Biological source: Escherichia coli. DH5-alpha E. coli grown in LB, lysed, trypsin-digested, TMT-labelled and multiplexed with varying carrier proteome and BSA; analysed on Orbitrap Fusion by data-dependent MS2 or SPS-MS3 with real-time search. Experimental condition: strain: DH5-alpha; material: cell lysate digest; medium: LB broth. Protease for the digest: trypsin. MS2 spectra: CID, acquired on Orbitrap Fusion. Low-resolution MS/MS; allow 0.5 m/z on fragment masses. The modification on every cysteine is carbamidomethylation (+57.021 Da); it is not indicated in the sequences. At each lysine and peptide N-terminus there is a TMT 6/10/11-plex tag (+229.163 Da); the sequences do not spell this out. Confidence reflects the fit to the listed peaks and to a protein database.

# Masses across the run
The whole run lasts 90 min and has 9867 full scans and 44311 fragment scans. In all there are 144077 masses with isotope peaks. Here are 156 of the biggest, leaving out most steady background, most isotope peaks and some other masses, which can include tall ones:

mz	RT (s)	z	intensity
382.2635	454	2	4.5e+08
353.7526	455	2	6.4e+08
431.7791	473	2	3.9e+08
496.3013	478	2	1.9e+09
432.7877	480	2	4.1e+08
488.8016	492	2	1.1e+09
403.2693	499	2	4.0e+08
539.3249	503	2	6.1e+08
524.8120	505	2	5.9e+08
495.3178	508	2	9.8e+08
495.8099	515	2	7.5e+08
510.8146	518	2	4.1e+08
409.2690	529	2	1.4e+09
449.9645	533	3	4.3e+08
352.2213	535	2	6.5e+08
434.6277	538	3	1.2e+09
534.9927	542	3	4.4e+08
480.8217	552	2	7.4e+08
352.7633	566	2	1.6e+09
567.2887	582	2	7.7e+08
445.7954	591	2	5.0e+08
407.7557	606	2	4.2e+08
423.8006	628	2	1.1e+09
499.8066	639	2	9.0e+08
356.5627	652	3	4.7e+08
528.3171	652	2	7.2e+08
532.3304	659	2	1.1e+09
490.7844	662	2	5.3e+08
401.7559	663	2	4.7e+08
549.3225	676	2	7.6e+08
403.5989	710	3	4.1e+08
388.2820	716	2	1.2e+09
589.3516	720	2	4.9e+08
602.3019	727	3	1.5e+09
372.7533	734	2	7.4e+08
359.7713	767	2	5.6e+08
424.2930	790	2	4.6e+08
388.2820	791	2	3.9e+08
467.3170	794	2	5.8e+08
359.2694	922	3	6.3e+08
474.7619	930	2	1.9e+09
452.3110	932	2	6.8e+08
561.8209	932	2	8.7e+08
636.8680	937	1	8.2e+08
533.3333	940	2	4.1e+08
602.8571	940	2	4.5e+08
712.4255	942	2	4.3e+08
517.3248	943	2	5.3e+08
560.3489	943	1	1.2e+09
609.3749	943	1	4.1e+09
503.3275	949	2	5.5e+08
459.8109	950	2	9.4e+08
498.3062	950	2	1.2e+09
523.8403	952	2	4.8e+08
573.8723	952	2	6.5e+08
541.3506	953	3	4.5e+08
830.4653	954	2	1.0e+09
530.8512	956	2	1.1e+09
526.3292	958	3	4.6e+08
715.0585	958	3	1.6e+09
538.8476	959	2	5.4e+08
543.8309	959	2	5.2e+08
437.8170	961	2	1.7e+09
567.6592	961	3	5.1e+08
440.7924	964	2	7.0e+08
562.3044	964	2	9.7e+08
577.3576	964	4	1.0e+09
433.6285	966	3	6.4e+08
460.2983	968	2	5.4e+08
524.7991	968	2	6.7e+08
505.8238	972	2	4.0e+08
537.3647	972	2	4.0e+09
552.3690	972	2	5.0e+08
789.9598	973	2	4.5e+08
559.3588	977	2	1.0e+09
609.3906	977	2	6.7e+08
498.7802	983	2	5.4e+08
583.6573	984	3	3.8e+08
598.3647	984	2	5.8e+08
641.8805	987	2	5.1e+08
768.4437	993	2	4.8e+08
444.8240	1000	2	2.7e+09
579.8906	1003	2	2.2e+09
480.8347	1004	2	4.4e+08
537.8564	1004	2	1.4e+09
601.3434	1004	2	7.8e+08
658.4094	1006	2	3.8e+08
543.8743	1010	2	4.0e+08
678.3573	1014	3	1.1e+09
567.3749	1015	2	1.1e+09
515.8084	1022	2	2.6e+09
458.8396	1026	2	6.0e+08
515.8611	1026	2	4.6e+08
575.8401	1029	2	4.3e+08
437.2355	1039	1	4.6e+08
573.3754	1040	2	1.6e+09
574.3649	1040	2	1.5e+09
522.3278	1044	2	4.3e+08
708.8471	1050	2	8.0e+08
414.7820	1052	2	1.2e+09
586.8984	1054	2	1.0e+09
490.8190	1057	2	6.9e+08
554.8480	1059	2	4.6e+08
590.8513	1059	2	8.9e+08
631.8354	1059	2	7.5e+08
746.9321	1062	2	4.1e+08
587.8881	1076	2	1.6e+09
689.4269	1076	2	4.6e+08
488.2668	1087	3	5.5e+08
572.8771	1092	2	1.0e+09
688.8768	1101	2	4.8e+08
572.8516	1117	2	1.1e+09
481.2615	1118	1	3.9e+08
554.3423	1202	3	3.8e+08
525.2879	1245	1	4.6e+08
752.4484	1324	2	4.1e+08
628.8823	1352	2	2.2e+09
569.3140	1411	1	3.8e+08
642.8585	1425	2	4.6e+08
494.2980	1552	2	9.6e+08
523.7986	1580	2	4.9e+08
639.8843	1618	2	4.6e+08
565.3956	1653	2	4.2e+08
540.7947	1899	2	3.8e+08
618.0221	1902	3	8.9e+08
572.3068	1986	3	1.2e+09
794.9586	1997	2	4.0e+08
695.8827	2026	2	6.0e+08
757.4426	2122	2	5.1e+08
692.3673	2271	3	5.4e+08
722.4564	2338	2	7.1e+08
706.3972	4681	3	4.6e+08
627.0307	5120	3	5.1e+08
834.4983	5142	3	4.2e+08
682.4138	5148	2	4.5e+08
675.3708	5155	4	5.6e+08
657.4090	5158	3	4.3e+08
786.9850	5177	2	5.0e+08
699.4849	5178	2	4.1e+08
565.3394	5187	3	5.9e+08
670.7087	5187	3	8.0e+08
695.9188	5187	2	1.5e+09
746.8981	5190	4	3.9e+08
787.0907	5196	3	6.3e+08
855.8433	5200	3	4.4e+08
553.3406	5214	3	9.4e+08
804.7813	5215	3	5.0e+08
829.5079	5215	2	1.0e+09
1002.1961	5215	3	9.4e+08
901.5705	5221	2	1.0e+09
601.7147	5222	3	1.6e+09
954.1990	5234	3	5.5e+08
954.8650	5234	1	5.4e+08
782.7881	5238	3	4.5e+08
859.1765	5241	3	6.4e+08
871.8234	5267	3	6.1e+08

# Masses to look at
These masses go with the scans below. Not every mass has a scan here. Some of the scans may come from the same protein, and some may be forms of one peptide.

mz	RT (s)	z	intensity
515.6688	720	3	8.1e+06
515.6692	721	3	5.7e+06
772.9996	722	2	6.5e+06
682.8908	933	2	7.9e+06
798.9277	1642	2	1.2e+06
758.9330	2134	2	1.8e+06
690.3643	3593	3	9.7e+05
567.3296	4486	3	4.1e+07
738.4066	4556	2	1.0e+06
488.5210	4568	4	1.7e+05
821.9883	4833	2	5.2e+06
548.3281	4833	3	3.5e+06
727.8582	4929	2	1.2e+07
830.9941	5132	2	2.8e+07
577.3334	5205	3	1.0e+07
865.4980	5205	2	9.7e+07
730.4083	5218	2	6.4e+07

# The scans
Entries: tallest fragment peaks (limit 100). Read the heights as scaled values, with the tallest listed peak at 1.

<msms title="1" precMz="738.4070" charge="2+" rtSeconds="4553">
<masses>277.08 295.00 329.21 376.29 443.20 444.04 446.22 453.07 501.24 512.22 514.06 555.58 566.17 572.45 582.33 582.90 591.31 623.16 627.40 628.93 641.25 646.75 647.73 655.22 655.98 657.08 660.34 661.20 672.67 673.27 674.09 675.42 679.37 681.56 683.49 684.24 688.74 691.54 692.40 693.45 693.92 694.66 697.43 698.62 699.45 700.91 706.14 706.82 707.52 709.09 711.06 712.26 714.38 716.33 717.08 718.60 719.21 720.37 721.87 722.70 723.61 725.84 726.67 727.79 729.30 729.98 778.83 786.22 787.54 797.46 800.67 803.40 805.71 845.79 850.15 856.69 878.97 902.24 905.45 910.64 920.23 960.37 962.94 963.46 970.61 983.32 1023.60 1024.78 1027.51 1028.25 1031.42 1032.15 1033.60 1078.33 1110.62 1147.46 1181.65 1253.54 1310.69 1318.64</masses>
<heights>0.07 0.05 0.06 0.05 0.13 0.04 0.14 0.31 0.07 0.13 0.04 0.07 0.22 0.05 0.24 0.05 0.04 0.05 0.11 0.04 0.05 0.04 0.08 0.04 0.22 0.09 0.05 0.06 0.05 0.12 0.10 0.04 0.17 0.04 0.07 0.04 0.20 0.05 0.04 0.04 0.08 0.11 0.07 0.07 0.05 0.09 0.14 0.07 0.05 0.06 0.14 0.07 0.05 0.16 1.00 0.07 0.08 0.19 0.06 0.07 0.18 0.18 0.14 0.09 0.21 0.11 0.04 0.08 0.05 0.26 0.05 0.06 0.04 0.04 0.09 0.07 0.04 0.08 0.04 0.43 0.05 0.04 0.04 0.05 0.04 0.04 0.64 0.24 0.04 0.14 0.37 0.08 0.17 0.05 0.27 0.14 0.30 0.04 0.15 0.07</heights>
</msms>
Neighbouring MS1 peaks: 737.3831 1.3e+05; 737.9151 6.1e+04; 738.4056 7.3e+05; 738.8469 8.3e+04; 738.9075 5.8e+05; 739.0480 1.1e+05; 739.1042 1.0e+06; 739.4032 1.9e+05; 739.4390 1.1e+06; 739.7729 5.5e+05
What each peak is: y2-18 (277.08) | y2 (295.00) | b1 (329.21) | b2 (443.20) | b2 13C (444.04) | y4 (453.07) | a3 (512.22) | y5 (566.17) | y6-18 (661.20) | y6 (679.37) | precursor-18^2 (729.30) | b6 (797.46) | b7 (910.64) | b8 (1023.60) | b8 13C (1024.78) | y10 (1033.60) | b9 (1110.62) | y11 (1147.46) | b10 (1181.65) | b11 (1310.69)
Shortlist:
1) VNPGSIILSAEM[Oxidation] | firm
Source protein: Isocitrate dehydrogenase [NADP] (icd, P08200)

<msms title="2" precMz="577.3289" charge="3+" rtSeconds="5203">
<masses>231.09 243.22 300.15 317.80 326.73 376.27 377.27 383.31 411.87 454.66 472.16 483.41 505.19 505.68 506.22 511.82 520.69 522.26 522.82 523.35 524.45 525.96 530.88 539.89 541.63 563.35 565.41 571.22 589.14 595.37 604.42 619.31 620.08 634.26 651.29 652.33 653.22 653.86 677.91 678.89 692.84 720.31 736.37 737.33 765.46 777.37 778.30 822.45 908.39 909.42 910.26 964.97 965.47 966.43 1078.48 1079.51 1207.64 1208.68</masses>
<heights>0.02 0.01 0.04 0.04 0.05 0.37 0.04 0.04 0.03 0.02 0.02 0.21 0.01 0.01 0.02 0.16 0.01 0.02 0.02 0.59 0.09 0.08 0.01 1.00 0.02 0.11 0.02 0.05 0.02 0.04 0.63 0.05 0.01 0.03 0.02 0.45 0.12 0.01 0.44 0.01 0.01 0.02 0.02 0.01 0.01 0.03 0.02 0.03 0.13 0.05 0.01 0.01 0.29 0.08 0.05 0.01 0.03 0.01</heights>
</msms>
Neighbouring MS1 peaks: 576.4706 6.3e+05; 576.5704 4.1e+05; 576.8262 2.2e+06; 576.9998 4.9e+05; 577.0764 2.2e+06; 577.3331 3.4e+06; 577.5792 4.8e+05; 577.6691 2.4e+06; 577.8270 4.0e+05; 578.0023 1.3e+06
What each peak is: y3^2 (326.73) | y1 (376.27) | y1 13C (377.27) | y4^2 (383.31) | y5^2 (411.87) | b7^2 (483.41) | y2 (523.35) | y2 13C (524.45) | b8^2 (539.89) | b9-18^2 (595.37) | b9^2 (604.42) | b3 (619.31) | y3-18 (634.26) | y3 (652.33) | y3 13C (653.22) | b10^2 (677.91) | b5 (777.37) | b5 13C (778.30) | y5 (822.45) | b6 (908.39) | b6 13C (909.42) | b7 (965.47) | b7 13C (966.43) | b8 (1078.48) | b8 13C (1079.51) | b9 (1207.64) | b9 13C (1208.68)
Shortlist:
1) EIFTGMGIEFK | firm
Source protein: Glutamate synthase [NADPH] small chain (gltD, P09832)

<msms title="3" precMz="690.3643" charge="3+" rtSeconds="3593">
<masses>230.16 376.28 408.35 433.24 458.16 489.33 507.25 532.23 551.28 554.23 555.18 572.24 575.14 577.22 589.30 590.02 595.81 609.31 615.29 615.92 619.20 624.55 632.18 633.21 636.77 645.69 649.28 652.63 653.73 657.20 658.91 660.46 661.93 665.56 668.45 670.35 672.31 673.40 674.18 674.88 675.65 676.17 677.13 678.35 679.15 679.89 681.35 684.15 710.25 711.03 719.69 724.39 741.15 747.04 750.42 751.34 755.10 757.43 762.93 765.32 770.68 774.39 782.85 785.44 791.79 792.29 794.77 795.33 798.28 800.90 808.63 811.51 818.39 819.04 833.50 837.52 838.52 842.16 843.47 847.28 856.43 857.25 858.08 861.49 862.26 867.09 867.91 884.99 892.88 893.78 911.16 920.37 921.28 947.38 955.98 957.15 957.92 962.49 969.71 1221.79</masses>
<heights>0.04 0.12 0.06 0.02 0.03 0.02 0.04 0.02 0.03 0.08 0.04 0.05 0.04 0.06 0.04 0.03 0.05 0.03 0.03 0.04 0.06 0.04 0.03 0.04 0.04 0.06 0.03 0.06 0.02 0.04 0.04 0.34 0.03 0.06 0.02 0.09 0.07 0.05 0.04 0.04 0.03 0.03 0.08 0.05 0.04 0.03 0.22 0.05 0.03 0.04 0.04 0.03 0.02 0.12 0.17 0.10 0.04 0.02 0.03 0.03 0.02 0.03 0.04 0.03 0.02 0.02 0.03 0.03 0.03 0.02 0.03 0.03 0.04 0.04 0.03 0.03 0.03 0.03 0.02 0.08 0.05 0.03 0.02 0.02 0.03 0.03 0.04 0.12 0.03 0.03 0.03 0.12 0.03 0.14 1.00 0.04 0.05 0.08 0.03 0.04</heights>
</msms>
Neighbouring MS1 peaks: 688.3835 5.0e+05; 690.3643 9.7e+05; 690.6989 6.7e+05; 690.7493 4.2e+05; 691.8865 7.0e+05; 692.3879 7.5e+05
What each peak is: y1 (376.28) | b3 (577.22) | b9^2 (660.46) | y10^2 (681.35) | y11^2 (747.04) | y5 (750.42) | y5 13C (751.34) | b5 (765.32) | b13^2 (847.28) | y13^2 (884.99) | y7 (962.49)
Shortlist:
1) AFEMGWRPDMSGVK | firm
Source protein: Glutamate synthase [NADPH] small chain (gltD, P09832)

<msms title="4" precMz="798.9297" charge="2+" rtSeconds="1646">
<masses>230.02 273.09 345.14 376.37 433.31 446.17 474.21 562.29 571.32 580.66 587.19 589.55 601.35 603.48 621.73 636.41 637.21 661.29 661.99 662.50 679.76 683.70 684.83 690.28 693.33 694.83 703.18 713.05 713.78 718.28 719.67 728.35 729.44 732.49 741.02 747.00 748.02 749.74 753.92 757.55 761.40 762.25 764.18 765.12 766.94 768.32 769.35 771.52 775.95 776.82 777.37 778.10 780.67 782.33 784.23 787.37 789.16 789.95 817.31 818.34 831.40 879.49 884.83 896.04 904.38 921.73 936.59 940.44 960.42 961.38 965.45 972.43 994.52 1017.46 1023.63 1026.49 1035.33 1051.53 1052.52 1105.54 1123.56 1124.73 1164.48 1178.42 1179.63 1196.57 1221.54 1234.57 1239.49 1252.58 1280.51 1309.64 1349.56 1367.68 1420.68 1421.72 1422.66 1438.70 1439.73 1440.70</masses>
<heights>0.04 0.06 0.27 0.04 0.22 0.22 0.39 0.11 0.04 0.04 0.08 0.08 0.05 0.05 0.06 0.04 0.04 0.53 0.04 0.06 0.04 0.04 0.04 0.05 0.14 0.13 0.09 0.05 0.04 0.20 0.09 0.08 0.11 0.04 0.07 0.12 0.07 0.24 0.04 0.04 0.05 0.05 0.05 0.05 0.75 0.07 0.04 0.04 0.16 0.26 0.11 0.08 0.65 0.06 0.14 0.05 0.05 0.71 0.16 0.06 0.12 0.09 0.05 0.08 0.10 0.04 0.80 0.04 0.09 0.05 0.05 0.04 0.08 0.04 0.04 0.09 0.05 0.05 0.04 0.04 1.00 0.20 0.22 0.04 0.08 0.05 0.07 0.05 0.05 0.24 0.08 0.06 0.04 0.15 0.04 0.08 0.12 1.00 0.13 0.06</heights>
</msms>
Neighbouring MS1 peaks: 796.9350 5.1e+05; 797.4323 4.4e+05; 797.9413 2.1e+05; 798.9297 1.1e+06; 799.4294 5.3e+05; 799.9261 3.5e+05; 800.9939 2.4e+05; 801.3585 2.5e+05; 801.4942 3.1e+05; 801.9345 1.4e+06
What each peak is: b1 (345.14) | y1 (376.37) | y2 (433.31) | a2 (446.17) | b2 (474.21) | y3 (562.29) | b3 (571.32) | a4 (690.28) | y4 (693.33) | b4 (718.28) | precursor-18^2 (789.95) | b5 (817.31) | b5 13C (818.34) | y6 (879.49) | b6 (904.38) | b7-18 (1017.46) | y7 (1026.49) | y8-18 (1105.54) | y8 (1123.56) | y8 13C (1124.73) | b8 (1164.48) | b9 (1221.54) | y9-18 (1234.57) | y9 (1252.58)
Shortlist:
1) DEPFVSMEGK | firm
Source protein: Glutamate synthase [NADPH] small chain (gltD, P09832)

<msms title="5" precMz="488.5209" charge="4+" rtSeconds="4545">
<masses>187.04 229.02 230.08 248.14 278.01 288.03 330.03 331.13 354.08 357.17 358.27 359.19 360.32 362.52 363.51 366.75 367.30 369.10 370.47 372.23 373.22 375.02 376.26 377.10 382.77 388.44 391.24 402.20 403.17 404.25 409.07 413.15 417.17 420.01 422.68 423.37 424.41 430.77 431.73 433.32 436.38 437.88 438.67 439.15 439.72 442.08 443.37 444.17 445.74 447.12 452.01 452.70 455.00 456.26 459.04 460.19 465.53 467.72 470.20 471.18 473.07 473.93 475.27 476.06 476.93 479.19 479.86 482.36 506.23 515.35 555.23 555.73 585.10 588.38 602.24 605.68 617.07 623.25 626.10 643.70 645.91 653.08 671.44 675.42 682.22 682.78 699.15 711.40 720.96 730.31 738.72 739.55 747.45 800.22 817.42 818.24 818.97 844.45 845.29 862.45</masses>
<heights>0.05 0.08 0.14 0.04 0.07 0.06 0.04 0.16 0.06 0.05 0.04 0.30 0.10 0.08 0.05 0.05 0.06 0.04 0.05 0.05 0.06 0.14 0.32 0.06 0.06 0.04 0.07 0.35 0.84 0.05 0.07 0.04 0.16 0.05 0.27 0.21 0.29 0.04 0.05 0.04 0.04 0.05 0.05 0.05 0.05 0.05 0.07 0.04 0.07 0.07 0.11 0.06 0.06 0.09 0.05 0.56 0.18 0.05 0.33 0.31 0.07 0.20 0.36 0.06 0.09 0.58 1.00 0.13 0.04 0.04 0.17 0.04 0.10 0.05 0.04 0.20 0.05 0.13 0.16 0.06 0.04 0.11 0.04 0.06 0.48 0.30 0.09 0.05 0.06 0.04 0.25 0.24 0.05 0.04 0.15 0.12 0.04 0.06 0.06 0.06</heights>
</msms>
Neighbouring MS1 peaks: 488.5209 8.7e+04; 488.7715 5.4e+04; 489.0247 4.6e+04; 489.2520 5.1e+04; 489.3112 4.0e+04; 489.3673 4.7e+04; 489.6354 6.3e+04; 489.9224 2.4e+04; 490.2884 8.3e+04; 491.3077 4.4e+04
What each peak is: b1 (367.30) | y1 (376.26) | y1 13C (377.10) | a2 (470.20) | y2 (475.27) | y7^2 (479.86) | b3 or y8^2 (555.23) | y3 (588.38) | y9^2 (605.68) | b9^2 (626.10) | b10^2 (682.22) | y10^2 (699.15) | b11^2 (738.72)
Shortlist:
1) HMGWTEAADLIVK, carrying a sodium ion in place of a proton (+21.982 Da) at an undetermined site | good
Source protein: Isocitrate dehydrogenase [NADP] (icd, P08200)

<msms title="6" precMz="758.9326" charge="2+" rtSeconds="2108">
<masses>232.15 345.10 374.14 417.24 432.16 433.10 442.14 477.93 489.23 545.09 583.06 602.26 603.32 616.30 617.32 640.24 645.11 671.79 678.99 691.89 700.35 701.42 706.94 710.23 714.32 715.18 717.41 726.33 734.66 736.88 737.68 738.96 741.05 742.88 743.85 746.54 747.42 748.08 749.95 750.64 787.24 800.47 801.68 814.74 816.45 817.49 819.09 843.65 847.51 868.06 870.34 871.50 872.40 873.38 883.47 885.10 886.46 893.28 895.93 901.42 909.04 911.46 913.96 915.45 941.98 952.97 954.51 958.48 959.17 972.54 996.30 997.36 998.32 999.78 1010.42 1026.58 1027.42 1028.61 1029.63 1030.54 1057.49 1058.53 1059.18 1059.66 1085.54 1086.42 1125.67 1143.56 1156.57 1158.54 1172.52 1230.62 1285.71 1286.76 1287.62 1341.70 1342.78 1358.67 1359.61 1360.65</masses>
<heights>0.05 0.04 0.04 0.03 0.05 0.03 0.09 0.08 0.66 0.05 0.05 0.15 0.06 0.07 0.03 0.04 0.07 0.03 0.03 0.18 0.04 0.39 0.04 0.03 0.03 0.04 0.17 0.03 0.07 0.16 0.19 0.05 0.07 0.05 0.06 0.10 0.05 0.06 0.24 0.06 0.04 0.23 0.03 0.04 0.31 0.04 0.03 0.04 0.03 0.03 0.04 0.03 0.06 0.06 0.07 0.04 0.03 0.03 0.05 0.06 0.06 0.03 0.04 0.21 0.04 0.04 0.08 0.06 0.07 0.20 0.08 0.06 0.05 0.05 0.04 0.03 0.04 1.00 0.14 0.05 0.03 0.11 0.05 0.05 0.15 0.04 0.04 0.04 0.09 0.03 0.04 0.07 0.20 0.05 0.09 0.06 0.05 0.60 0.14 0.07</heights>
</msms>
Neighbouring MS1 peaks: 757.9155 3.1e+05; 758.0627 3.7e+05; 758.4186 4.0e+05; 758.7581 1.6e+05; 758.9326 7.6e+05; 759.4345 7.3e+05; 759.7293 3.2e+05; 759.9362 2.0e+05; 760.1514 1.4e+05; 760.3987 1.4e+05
What each peak is: y2 (232.15) | b2 (374.14) | y4 (432.16) | b3 (489.23) | b4 (602.26) | b4 13C (603.32) | y6 (616.30) | y6 13C (617.32) | y7-17 (700.35) | b5 (701.42) | y7 (717.41) | precursor-18^2 (749.95) | b6 (800.47) | y8 (816.45) | y8 13C (817.49) | b7-18 (883.47) | b7 (901.42) | y9 (915.45) | b8-18 (954.51) | b8 (972.54) | y10 (1028.61) | y10 13C (1029.63) | b9 (1085.54) | b9 13C (1086.42) | y11-18 (1125.67) | y11 (1143.56) | b10 (1156.57) | y12 (1230.62) | b11 (1285.71) | b11 13C (1286.76)
Shortlist:
1) GSDLVVTAIAEGR | firm
Source protein: Glutamate synthase [NADPH] small chain (gltD, P09832)

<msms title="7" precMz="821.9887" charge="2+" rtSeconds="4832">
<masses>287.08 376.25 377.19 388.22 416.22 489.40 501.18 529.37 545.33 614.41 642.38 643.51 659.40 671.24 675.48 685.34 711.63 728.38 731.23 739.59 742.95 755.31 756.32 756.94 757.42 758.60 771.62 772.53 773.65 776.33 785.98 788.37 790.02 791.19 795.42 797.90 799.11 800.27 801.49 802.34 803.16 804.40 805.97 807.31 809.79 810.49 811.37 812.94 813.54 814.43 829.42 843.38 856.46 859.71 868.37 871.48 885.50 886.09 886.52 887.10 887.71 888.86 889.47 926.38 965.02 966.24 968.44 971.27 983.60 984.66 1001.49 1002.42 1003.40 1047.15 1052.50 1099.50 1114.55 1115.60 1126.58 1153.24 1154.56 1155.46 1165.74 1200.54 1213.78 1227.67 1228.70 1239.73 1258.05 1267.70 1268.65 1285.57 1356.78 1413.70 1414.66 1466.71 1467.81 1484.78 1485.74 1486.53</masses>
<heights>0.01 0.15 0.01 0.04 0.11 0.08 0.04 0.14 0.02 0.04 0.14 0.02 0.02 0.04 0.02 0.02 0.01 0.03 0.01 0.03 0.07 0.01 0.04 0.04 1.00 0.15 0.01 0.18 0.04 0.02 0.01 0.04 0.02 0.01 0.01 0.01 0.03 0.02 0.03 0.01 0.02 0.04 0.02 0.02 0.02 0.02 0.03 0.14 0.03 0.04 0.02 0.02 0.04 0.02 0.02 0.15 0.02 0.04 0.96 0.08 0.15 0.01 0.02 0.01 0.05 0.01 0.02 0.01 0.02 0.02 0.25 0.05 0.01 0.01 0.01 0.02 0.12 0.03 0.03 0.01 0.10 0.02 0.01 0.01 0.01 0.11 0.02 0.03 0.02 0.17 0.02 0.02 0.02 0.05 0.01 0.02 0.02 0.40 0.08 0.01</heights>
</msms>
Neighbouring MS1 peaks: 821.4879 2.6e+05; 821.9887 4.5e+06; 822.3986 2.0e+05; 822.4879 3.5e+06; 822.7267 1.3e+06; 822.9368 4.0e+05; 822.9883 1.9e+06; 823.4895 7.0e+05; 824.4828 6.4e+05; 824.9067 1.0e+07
What each peak is: y1 (376.25) | y1 13C (377.19) | a2 (388.22) | b2 (416.22) | y2 (489.40) | b3 (529.37) | b4 (642.38) | b4 13C (643.51) | b5 (757.42) | b5 13C (758.60) | y4 (772.53) | y4 13C (773.65) | precursor-18^2 (812.94) | b6 (814.43) | y5 (829.42) | b7 (871.48) | y6 (886.52) | y7 (1001.49) | y7 13C (1002.42) | y8 (1114.55) | y8 13C (1115.60) | a9 (1126.58) | b9 (1154.56) | b9 13C (1155.46) | y9 (1227.67) | y9 13C (1228.70) | a10 (1239.73) | b10 (1267.70) | b10 13C (1268.65)
Shortlist:
1) GELIDGGPWLK | firm
Source protein: Isocitrate dehydrogenase [NADP] (icd, P08200)

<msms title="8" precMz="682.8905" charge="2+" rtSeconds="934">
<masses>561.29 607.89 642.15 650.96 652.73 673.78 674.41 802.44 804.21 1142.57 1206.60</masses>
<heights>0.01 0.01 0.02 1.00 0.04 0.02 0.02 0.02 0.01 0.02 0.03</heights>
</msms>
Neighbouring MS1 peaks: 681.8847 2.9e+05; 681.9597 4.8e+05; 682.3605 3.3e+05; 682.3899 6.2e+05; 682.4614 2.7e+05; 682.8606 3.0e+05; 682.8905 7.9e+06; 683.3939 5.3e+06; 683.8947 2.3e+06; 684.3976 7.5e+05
What each peak is: y3 (561.29) | y6 (802.44)
Shortlist:
1) GM[Oxidation]EGAINAK | good
Source protein: Isocitrate dehydrogenase [NADP] (icd, P08200)

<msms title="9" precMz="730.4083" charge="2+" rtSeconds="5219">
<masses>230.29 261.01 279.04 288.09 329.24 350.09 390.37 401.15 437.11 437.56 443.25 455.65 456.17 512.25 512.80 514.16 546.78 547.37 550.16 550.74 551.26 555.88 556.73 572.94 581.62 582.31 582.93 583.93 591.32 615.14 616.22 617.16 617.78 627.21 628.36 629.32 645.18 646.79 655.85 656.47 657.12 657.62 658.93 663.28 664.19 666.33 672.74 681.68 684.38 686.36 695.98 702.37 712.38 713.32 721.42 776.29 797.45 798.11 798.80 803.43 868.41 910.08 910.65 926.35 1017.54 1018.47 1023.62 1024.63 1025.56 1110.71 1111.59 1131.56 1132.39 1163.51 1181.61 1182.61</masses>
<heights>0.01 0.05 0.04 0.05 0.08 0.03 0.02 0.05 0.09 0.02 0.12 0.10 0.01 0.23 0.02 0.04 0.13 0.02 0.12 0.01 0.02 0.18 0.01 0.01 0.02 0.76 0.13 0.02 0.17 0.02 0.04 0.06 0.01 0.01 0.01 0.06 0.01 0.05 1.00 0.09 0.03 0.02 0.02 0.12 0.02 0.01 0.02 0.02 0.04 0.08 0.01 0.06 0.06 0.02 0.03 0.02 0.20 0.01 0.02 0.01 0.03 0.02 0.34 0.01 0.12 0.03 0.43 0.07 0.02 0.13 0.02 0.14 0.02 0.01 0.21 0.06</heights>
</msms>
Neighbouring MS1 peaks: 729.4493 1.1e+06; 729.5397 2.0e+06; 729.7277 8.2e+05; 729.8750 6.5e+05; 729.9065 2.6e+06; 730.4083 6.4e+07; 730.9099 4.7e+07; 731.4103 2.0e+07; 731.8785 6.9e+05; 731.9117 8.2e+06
Compared with scan 1, this peptide measures about 16.00 Da lighter. Shared peaks include scan 1's b1, b2, b6, b7, b8, b9 and b10. Shifted by that mass: that scan's y2 to 279.04, y4 to 437.11, y5 to 550.16, y6 to 663.28, y10 to 1017.54.
What each peak is: y2-18 (261.01) | y2 (279.04) | b1 (329.24) | y3 (350.09) | y4 (437.11) | b2 (443.25) | a3 (512.25) | y5 (550.16) | a5 (656.47) | y6 (663.28) | y6 13C (664.19) | b5 (684.38) | precursor-18^2 (721.42) | y7 (776.29) | b6 (797.45) | b7 (910.65) | y10 (1017.54) | y10 13C (1018.47) | b8 (1023.62) | b8 13C (1024.63) | b9 (1110.71) | b9 13C (1111.59) | y11 (1131.56) | y11 13C (1132.39) | b10 (1181.61) | b10 13C (1182.61)
Shortlist:
1) VNPGSIILSAEM | firm
Source protein: Isocitrate dehydrogenase [NADP] (icd, P08200)

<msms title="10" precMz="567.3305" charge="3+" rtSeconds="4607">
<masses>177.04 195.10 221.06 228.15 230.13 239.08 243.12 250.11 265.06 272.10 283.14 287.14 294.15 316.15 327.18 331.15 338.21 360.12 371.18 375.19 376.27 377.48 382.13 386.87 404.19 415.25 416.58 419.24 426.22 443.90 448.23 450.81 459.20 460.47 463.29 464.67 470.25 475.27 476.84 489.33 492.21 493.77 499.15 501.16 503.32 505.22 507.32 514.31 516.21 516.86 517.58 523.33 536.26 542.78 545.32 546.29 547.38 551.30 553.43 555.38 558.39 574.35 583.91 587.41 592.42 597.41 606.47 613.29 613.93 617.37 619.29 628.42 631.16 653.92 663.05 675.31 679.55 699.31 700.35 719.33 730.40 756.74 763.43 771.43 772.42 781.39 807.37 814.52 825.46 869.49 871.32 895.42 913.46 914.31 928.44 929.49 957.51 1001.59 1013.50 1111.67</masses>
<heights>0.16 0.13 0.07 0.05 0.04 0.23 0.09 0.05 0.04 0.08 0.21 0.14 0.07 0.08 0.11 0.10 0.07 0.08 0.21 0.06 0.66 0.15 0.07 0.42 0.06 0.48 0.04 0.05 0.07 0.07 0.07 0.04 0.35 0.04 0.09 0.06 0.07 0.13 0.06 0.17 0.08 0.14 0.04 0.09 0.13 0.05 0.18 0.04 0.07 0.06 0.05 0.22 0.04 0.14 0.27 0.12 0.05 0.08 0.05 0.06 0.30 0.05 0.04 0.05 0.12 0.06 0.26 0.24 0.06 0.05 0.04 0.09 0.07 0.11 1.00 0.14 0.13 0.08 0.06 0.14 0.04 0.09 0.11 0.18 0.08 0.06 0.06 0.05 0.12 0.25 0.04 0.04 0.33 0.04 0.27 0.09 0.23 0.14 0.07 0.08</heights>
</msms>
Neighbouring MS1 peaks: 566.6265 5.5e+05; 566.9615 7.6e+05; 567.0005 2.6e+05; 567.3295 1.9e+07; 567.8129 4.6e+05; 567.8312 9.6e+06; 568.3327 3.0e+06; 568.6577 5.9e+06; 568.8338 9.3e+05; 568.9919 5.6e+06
Relative to scan 7, the neutral mass is about 57.01 Da heavier. Shared peaks include that scan's y1, y2, y4 and y7. Shifted by that mass: scan 7's b4 to 699.31 (b5 here), b5 to 814.52 (b6 here), b7 to 928.44 (b8 here).
What each peak is: b1 (287.14) | a2 (316.15) | y3^2 (338.21) | y1 (376.27) | y4^2 (386.87) | y5^2 (415.25) | y6^2 (443.90) | b8^2 (464.67) | y2 (489.33) | y7^2 (501.16) | b10^2 (606.47) | b11-18^2 (653.92) | b11^2 (663.05) | y3 (675.31) | b5 (699.31) | y4 (772.42) | b6 (814.52) | y6-17 (869.49) | b8 (928.44) | b8 13C (929.49) | y7 (1001.59)
Shortlist:
1) GGELIDGGPWLK | firm
Source protein: Isocitrate dehydrogenase [NADP] (icd, P08200)

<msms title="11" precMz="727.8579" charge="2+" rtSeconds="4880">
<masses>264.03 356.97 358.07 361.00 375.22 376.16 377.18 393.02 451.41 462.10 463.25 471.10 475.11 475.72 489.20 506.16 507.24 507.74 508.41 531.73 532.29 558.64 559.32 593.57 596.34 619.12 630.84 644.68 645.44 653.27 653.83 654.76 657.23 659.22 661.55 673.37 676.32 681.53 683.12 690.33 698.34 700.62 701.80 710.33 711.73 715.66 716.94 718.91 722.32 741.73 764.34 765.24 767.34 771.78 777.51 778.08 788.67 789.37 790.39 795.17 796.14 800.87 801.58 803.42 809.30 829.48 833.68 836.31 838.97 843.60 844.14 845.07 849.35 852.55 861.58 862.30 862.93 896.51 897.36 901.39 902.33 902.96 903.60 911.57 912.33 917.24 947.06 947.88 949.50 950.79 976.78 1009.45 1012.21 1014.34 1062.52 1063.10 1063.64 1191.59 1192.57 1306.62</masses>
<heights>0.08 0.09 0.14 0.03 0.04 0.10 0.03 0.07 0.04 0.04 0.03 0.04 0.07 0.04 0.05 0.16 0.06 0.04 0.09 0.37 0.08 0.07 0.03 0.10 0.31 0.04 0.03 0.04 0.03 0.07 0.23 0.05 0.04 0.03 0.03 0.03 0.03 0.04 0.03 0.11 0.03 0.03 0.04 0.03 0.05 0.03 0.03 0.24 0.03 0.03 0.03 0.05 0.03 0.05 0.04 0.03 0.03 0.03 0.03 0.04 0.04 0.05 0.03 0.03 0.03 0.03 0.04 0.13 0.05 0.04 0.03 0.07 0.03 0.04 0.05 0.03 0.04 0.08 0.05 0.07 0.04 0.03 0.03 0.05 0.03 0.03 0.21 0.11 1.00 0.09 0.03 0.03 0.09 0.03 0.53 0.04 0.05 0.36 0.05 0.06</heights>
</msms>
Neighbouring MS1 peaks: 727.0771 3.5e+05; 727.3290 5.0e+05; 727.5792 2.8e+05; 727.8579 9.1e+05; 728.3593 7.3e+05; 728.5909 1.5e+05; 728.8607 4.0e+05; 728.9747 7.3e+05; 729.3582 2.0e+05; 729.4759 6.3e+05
What each peak is: y2 (264.03) | y3-17 (376.16) | y3-17 13C (377.18) | y3 (393.02) | y4-17 (489.20) | y4 (506.16) | y4 13C (507.24) | y6 (690.33) | precursor-18^2 (718.91) | b5 (765.24) | b6 (836.31) | y8 (862.30) | b7 (949.50) | y9 (1009.45) | b8 (1062.52) | b9 (1191.59) | b9 13C (1192.57)
Shortlist:
1) SEFGDAIIENM | firm
Source protein: Isocitrate dehydrogenase [NADP] (icd, P08200)

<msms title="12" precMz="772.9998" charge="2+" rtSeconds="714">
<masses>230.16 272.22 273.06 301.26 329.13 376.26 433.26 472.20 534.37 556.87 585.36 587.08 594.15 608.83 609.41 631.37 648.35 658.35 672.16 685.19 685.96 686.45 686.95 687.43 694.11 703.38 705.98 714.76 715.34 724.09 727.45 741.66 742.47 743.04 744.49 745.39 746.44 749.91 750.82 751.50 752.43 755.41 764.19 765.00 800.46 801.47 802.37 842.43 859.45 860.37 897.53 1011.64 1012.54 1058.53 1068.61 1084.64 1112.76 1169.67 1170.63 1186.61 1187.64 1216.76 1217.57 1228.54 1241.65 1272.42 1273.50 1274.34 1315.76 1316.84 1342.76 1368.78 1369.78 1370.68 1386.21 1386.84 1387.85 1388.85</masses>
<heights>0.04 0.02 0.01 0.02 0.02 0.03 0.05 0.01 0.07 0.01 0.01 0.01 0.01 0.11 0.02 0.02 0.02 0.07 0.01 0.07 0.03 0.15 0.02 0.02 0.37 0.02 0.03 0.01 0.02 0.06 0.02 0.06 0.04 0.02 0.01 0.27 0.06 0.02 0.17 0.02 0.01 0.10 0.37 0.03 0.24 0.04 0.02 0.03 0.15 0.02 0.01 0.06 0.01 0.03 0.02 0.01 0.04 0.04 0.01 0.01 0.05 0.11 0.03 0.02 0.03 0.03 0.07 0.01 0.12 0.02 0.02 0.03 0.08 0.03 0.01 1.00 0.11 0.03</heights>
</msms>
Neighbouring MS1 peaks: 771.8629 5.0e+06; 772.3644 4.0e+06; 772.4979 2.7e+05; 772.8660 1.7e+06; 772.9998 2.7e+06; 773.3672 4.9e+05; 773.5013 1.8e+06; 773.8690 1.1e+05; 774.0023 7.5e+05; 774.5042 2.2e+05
What each peak is: a1 (301.26) | b1 (329.13) | y1 (376.26) | y2 (433.26) | y3 (534.37) | y7^2 (608.83) | y4-17 (631.37) | y4 (648.35) | a2 (658.35) | b2 (686.45) | y5 (745.39) | y5 13C (746.44) | precursor-18^2 (764.19) | b3 (800.46) | b3 13C (801.47) | y6-17 (842.43) | y6 (859.45) | y6 13C (860.37) | b4 (897.53) | b5 (1011.64) | b5 13C (1012.54) | b6 (1112.76) | b7 (1169.67) | b7 13C (1170.63) | y7 (1216.76) | y7 13C (1217.57)
Shortlist:
1) VKNPNTGK | firm
Source protein: Isocitrate dehydrogenase [NADP] (icd, P08200)

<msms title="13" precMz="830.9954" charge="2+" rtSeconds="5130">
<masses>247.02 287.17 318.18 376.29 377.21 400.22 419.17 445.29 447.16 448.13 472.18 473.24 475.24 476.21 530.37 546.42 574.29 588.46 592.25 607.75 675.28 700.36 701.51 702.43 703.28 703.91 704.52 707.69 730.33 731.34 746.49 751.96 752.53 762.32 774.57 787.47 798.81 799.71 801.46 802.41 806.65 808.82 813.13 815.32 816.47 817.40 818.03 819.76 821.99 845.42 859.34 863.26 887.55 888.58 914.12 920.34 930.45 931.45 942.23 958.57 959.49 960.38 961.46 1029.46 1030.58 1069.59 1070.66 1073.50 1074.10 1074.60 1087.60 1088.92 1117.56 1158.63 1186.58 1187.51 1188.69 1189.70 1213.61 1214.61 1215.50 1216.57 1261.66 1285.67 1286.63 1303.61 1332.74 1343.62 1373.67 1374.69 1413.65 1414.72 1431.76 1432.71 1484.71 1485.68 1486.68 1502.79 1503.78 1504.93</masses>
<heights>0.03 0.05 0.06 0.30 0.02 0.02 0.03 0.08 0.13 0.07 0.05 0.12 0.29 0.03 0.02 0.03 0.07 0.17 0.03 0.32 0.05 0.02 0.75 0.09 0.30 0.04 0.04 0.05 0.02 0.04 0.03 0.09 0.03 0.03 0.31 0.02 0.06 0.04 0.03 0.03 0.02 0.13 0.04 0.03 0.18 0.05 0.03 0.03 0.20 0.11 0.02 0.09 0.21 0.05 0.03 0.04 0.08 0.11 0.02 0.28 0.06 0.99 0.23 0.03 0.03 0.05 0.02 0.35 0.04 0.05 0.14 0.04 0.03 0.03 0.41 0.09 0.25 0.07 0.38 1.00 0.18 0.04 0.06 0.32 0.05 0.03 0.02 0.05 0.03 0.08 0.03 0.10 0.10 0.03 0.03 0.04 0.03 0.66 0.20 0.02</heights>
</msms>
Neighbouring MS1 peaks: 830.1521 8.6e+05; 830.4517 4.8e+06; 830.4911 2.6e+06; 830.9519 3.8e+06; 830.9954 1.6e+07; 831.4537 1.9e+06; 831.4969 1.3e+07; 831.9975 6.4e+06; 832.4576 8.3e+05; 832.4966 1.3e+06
Relative to scan 5, the neutral mass is about 290.08 Da lighter. The peaks in common include that scan's y1, y2 and y3.
What each peak is: b1 (287.17) | y1 (376.29) | y1 13C (377.21) | a2 (445.29) | b2 (473.24) | y2 (475.24) | y2 13C (476.21) | b3 (574.29) | y3 (588.46) | a4 (675.28) | y4 (701.51) | y4 13C (702.43) | b4 (703.28) | y5 (816.47) | precursor-18^2 (821.99) | b6 (845.42) | y6 (887.55) | y6 13C (888.58) | y7 (958.57) | y7 13C (959.49) | b7 (960.38) | b7 13C (961.46) | y8-18 (1069.59) | b8 (1073.50) | y8 (1087.60) | a9 (1158.63) | b9 (1186.58) | b9 13C (1187.51) | y9 (1188.69) | y9 13C (1189.70) | b10 (1285.67) | b10 13C (1286.63) | y10 (1374.69)
Shortlist:
1) GWTEAADLIVK | firm
Source protein: Isocitrate dehydrogenase [NADP] (icd, P08200)

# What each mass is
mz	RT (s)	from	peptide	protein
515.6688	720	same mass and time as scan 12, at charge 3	VKNPNTGK	icd
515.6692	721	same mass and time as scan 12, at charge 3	VKNPNTGK	icd
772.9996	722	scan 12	VKNPNTGK	icd
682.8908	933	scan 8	GM[Oxidation]EGAINAK	icd
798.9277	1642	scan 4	DEPFVSMEGK	gltD
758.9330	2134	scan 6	GSDLVVTAIAEGR	gltD
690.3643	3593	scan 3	AFEMGWRPDMSGVK	gltD
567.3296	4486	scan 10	GGELIDGGPWLK	icd
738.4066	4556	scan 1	VNPGSIILSAEM[Oxidation]	icd
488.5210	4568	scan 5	HMGWTEAADLIVK with a sodium ion in place of a proton (+21.982 Da); the site is not settled	icd
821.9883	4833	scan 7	GELIDGGPWLK	icd
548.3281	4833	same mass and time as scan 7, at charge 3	GELIDGGPWLK	icd
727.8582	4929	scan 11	SEFGDAIIENM	icd
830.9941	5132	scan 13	GWTEAADLIVK	icd
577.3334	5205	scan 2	EIFTGMGIEFK	gltD
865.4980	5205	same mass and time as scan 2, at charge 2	EIFTGMGIEFK	gltD
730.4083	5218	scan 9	VNPGSIILSAEM	icd

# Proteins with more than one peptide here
- Scans 1, 5, 7, 8, 9, 10, 11, 12 and 13: 8 peptides of Isocitrate dehydrogenase [NADP] (icd, P08200). These scans cover residues 254-273, 351-362, 366-387 and 406-416 of its 416 residues.
- Scans 2, 3, 4 and 6: 4 peptides of Glutamate synthase [NADPH] small chain (gltD, P09832). These scans cover residues 130-143, 204-214, 279-288 and 448-460 of its 472 residues.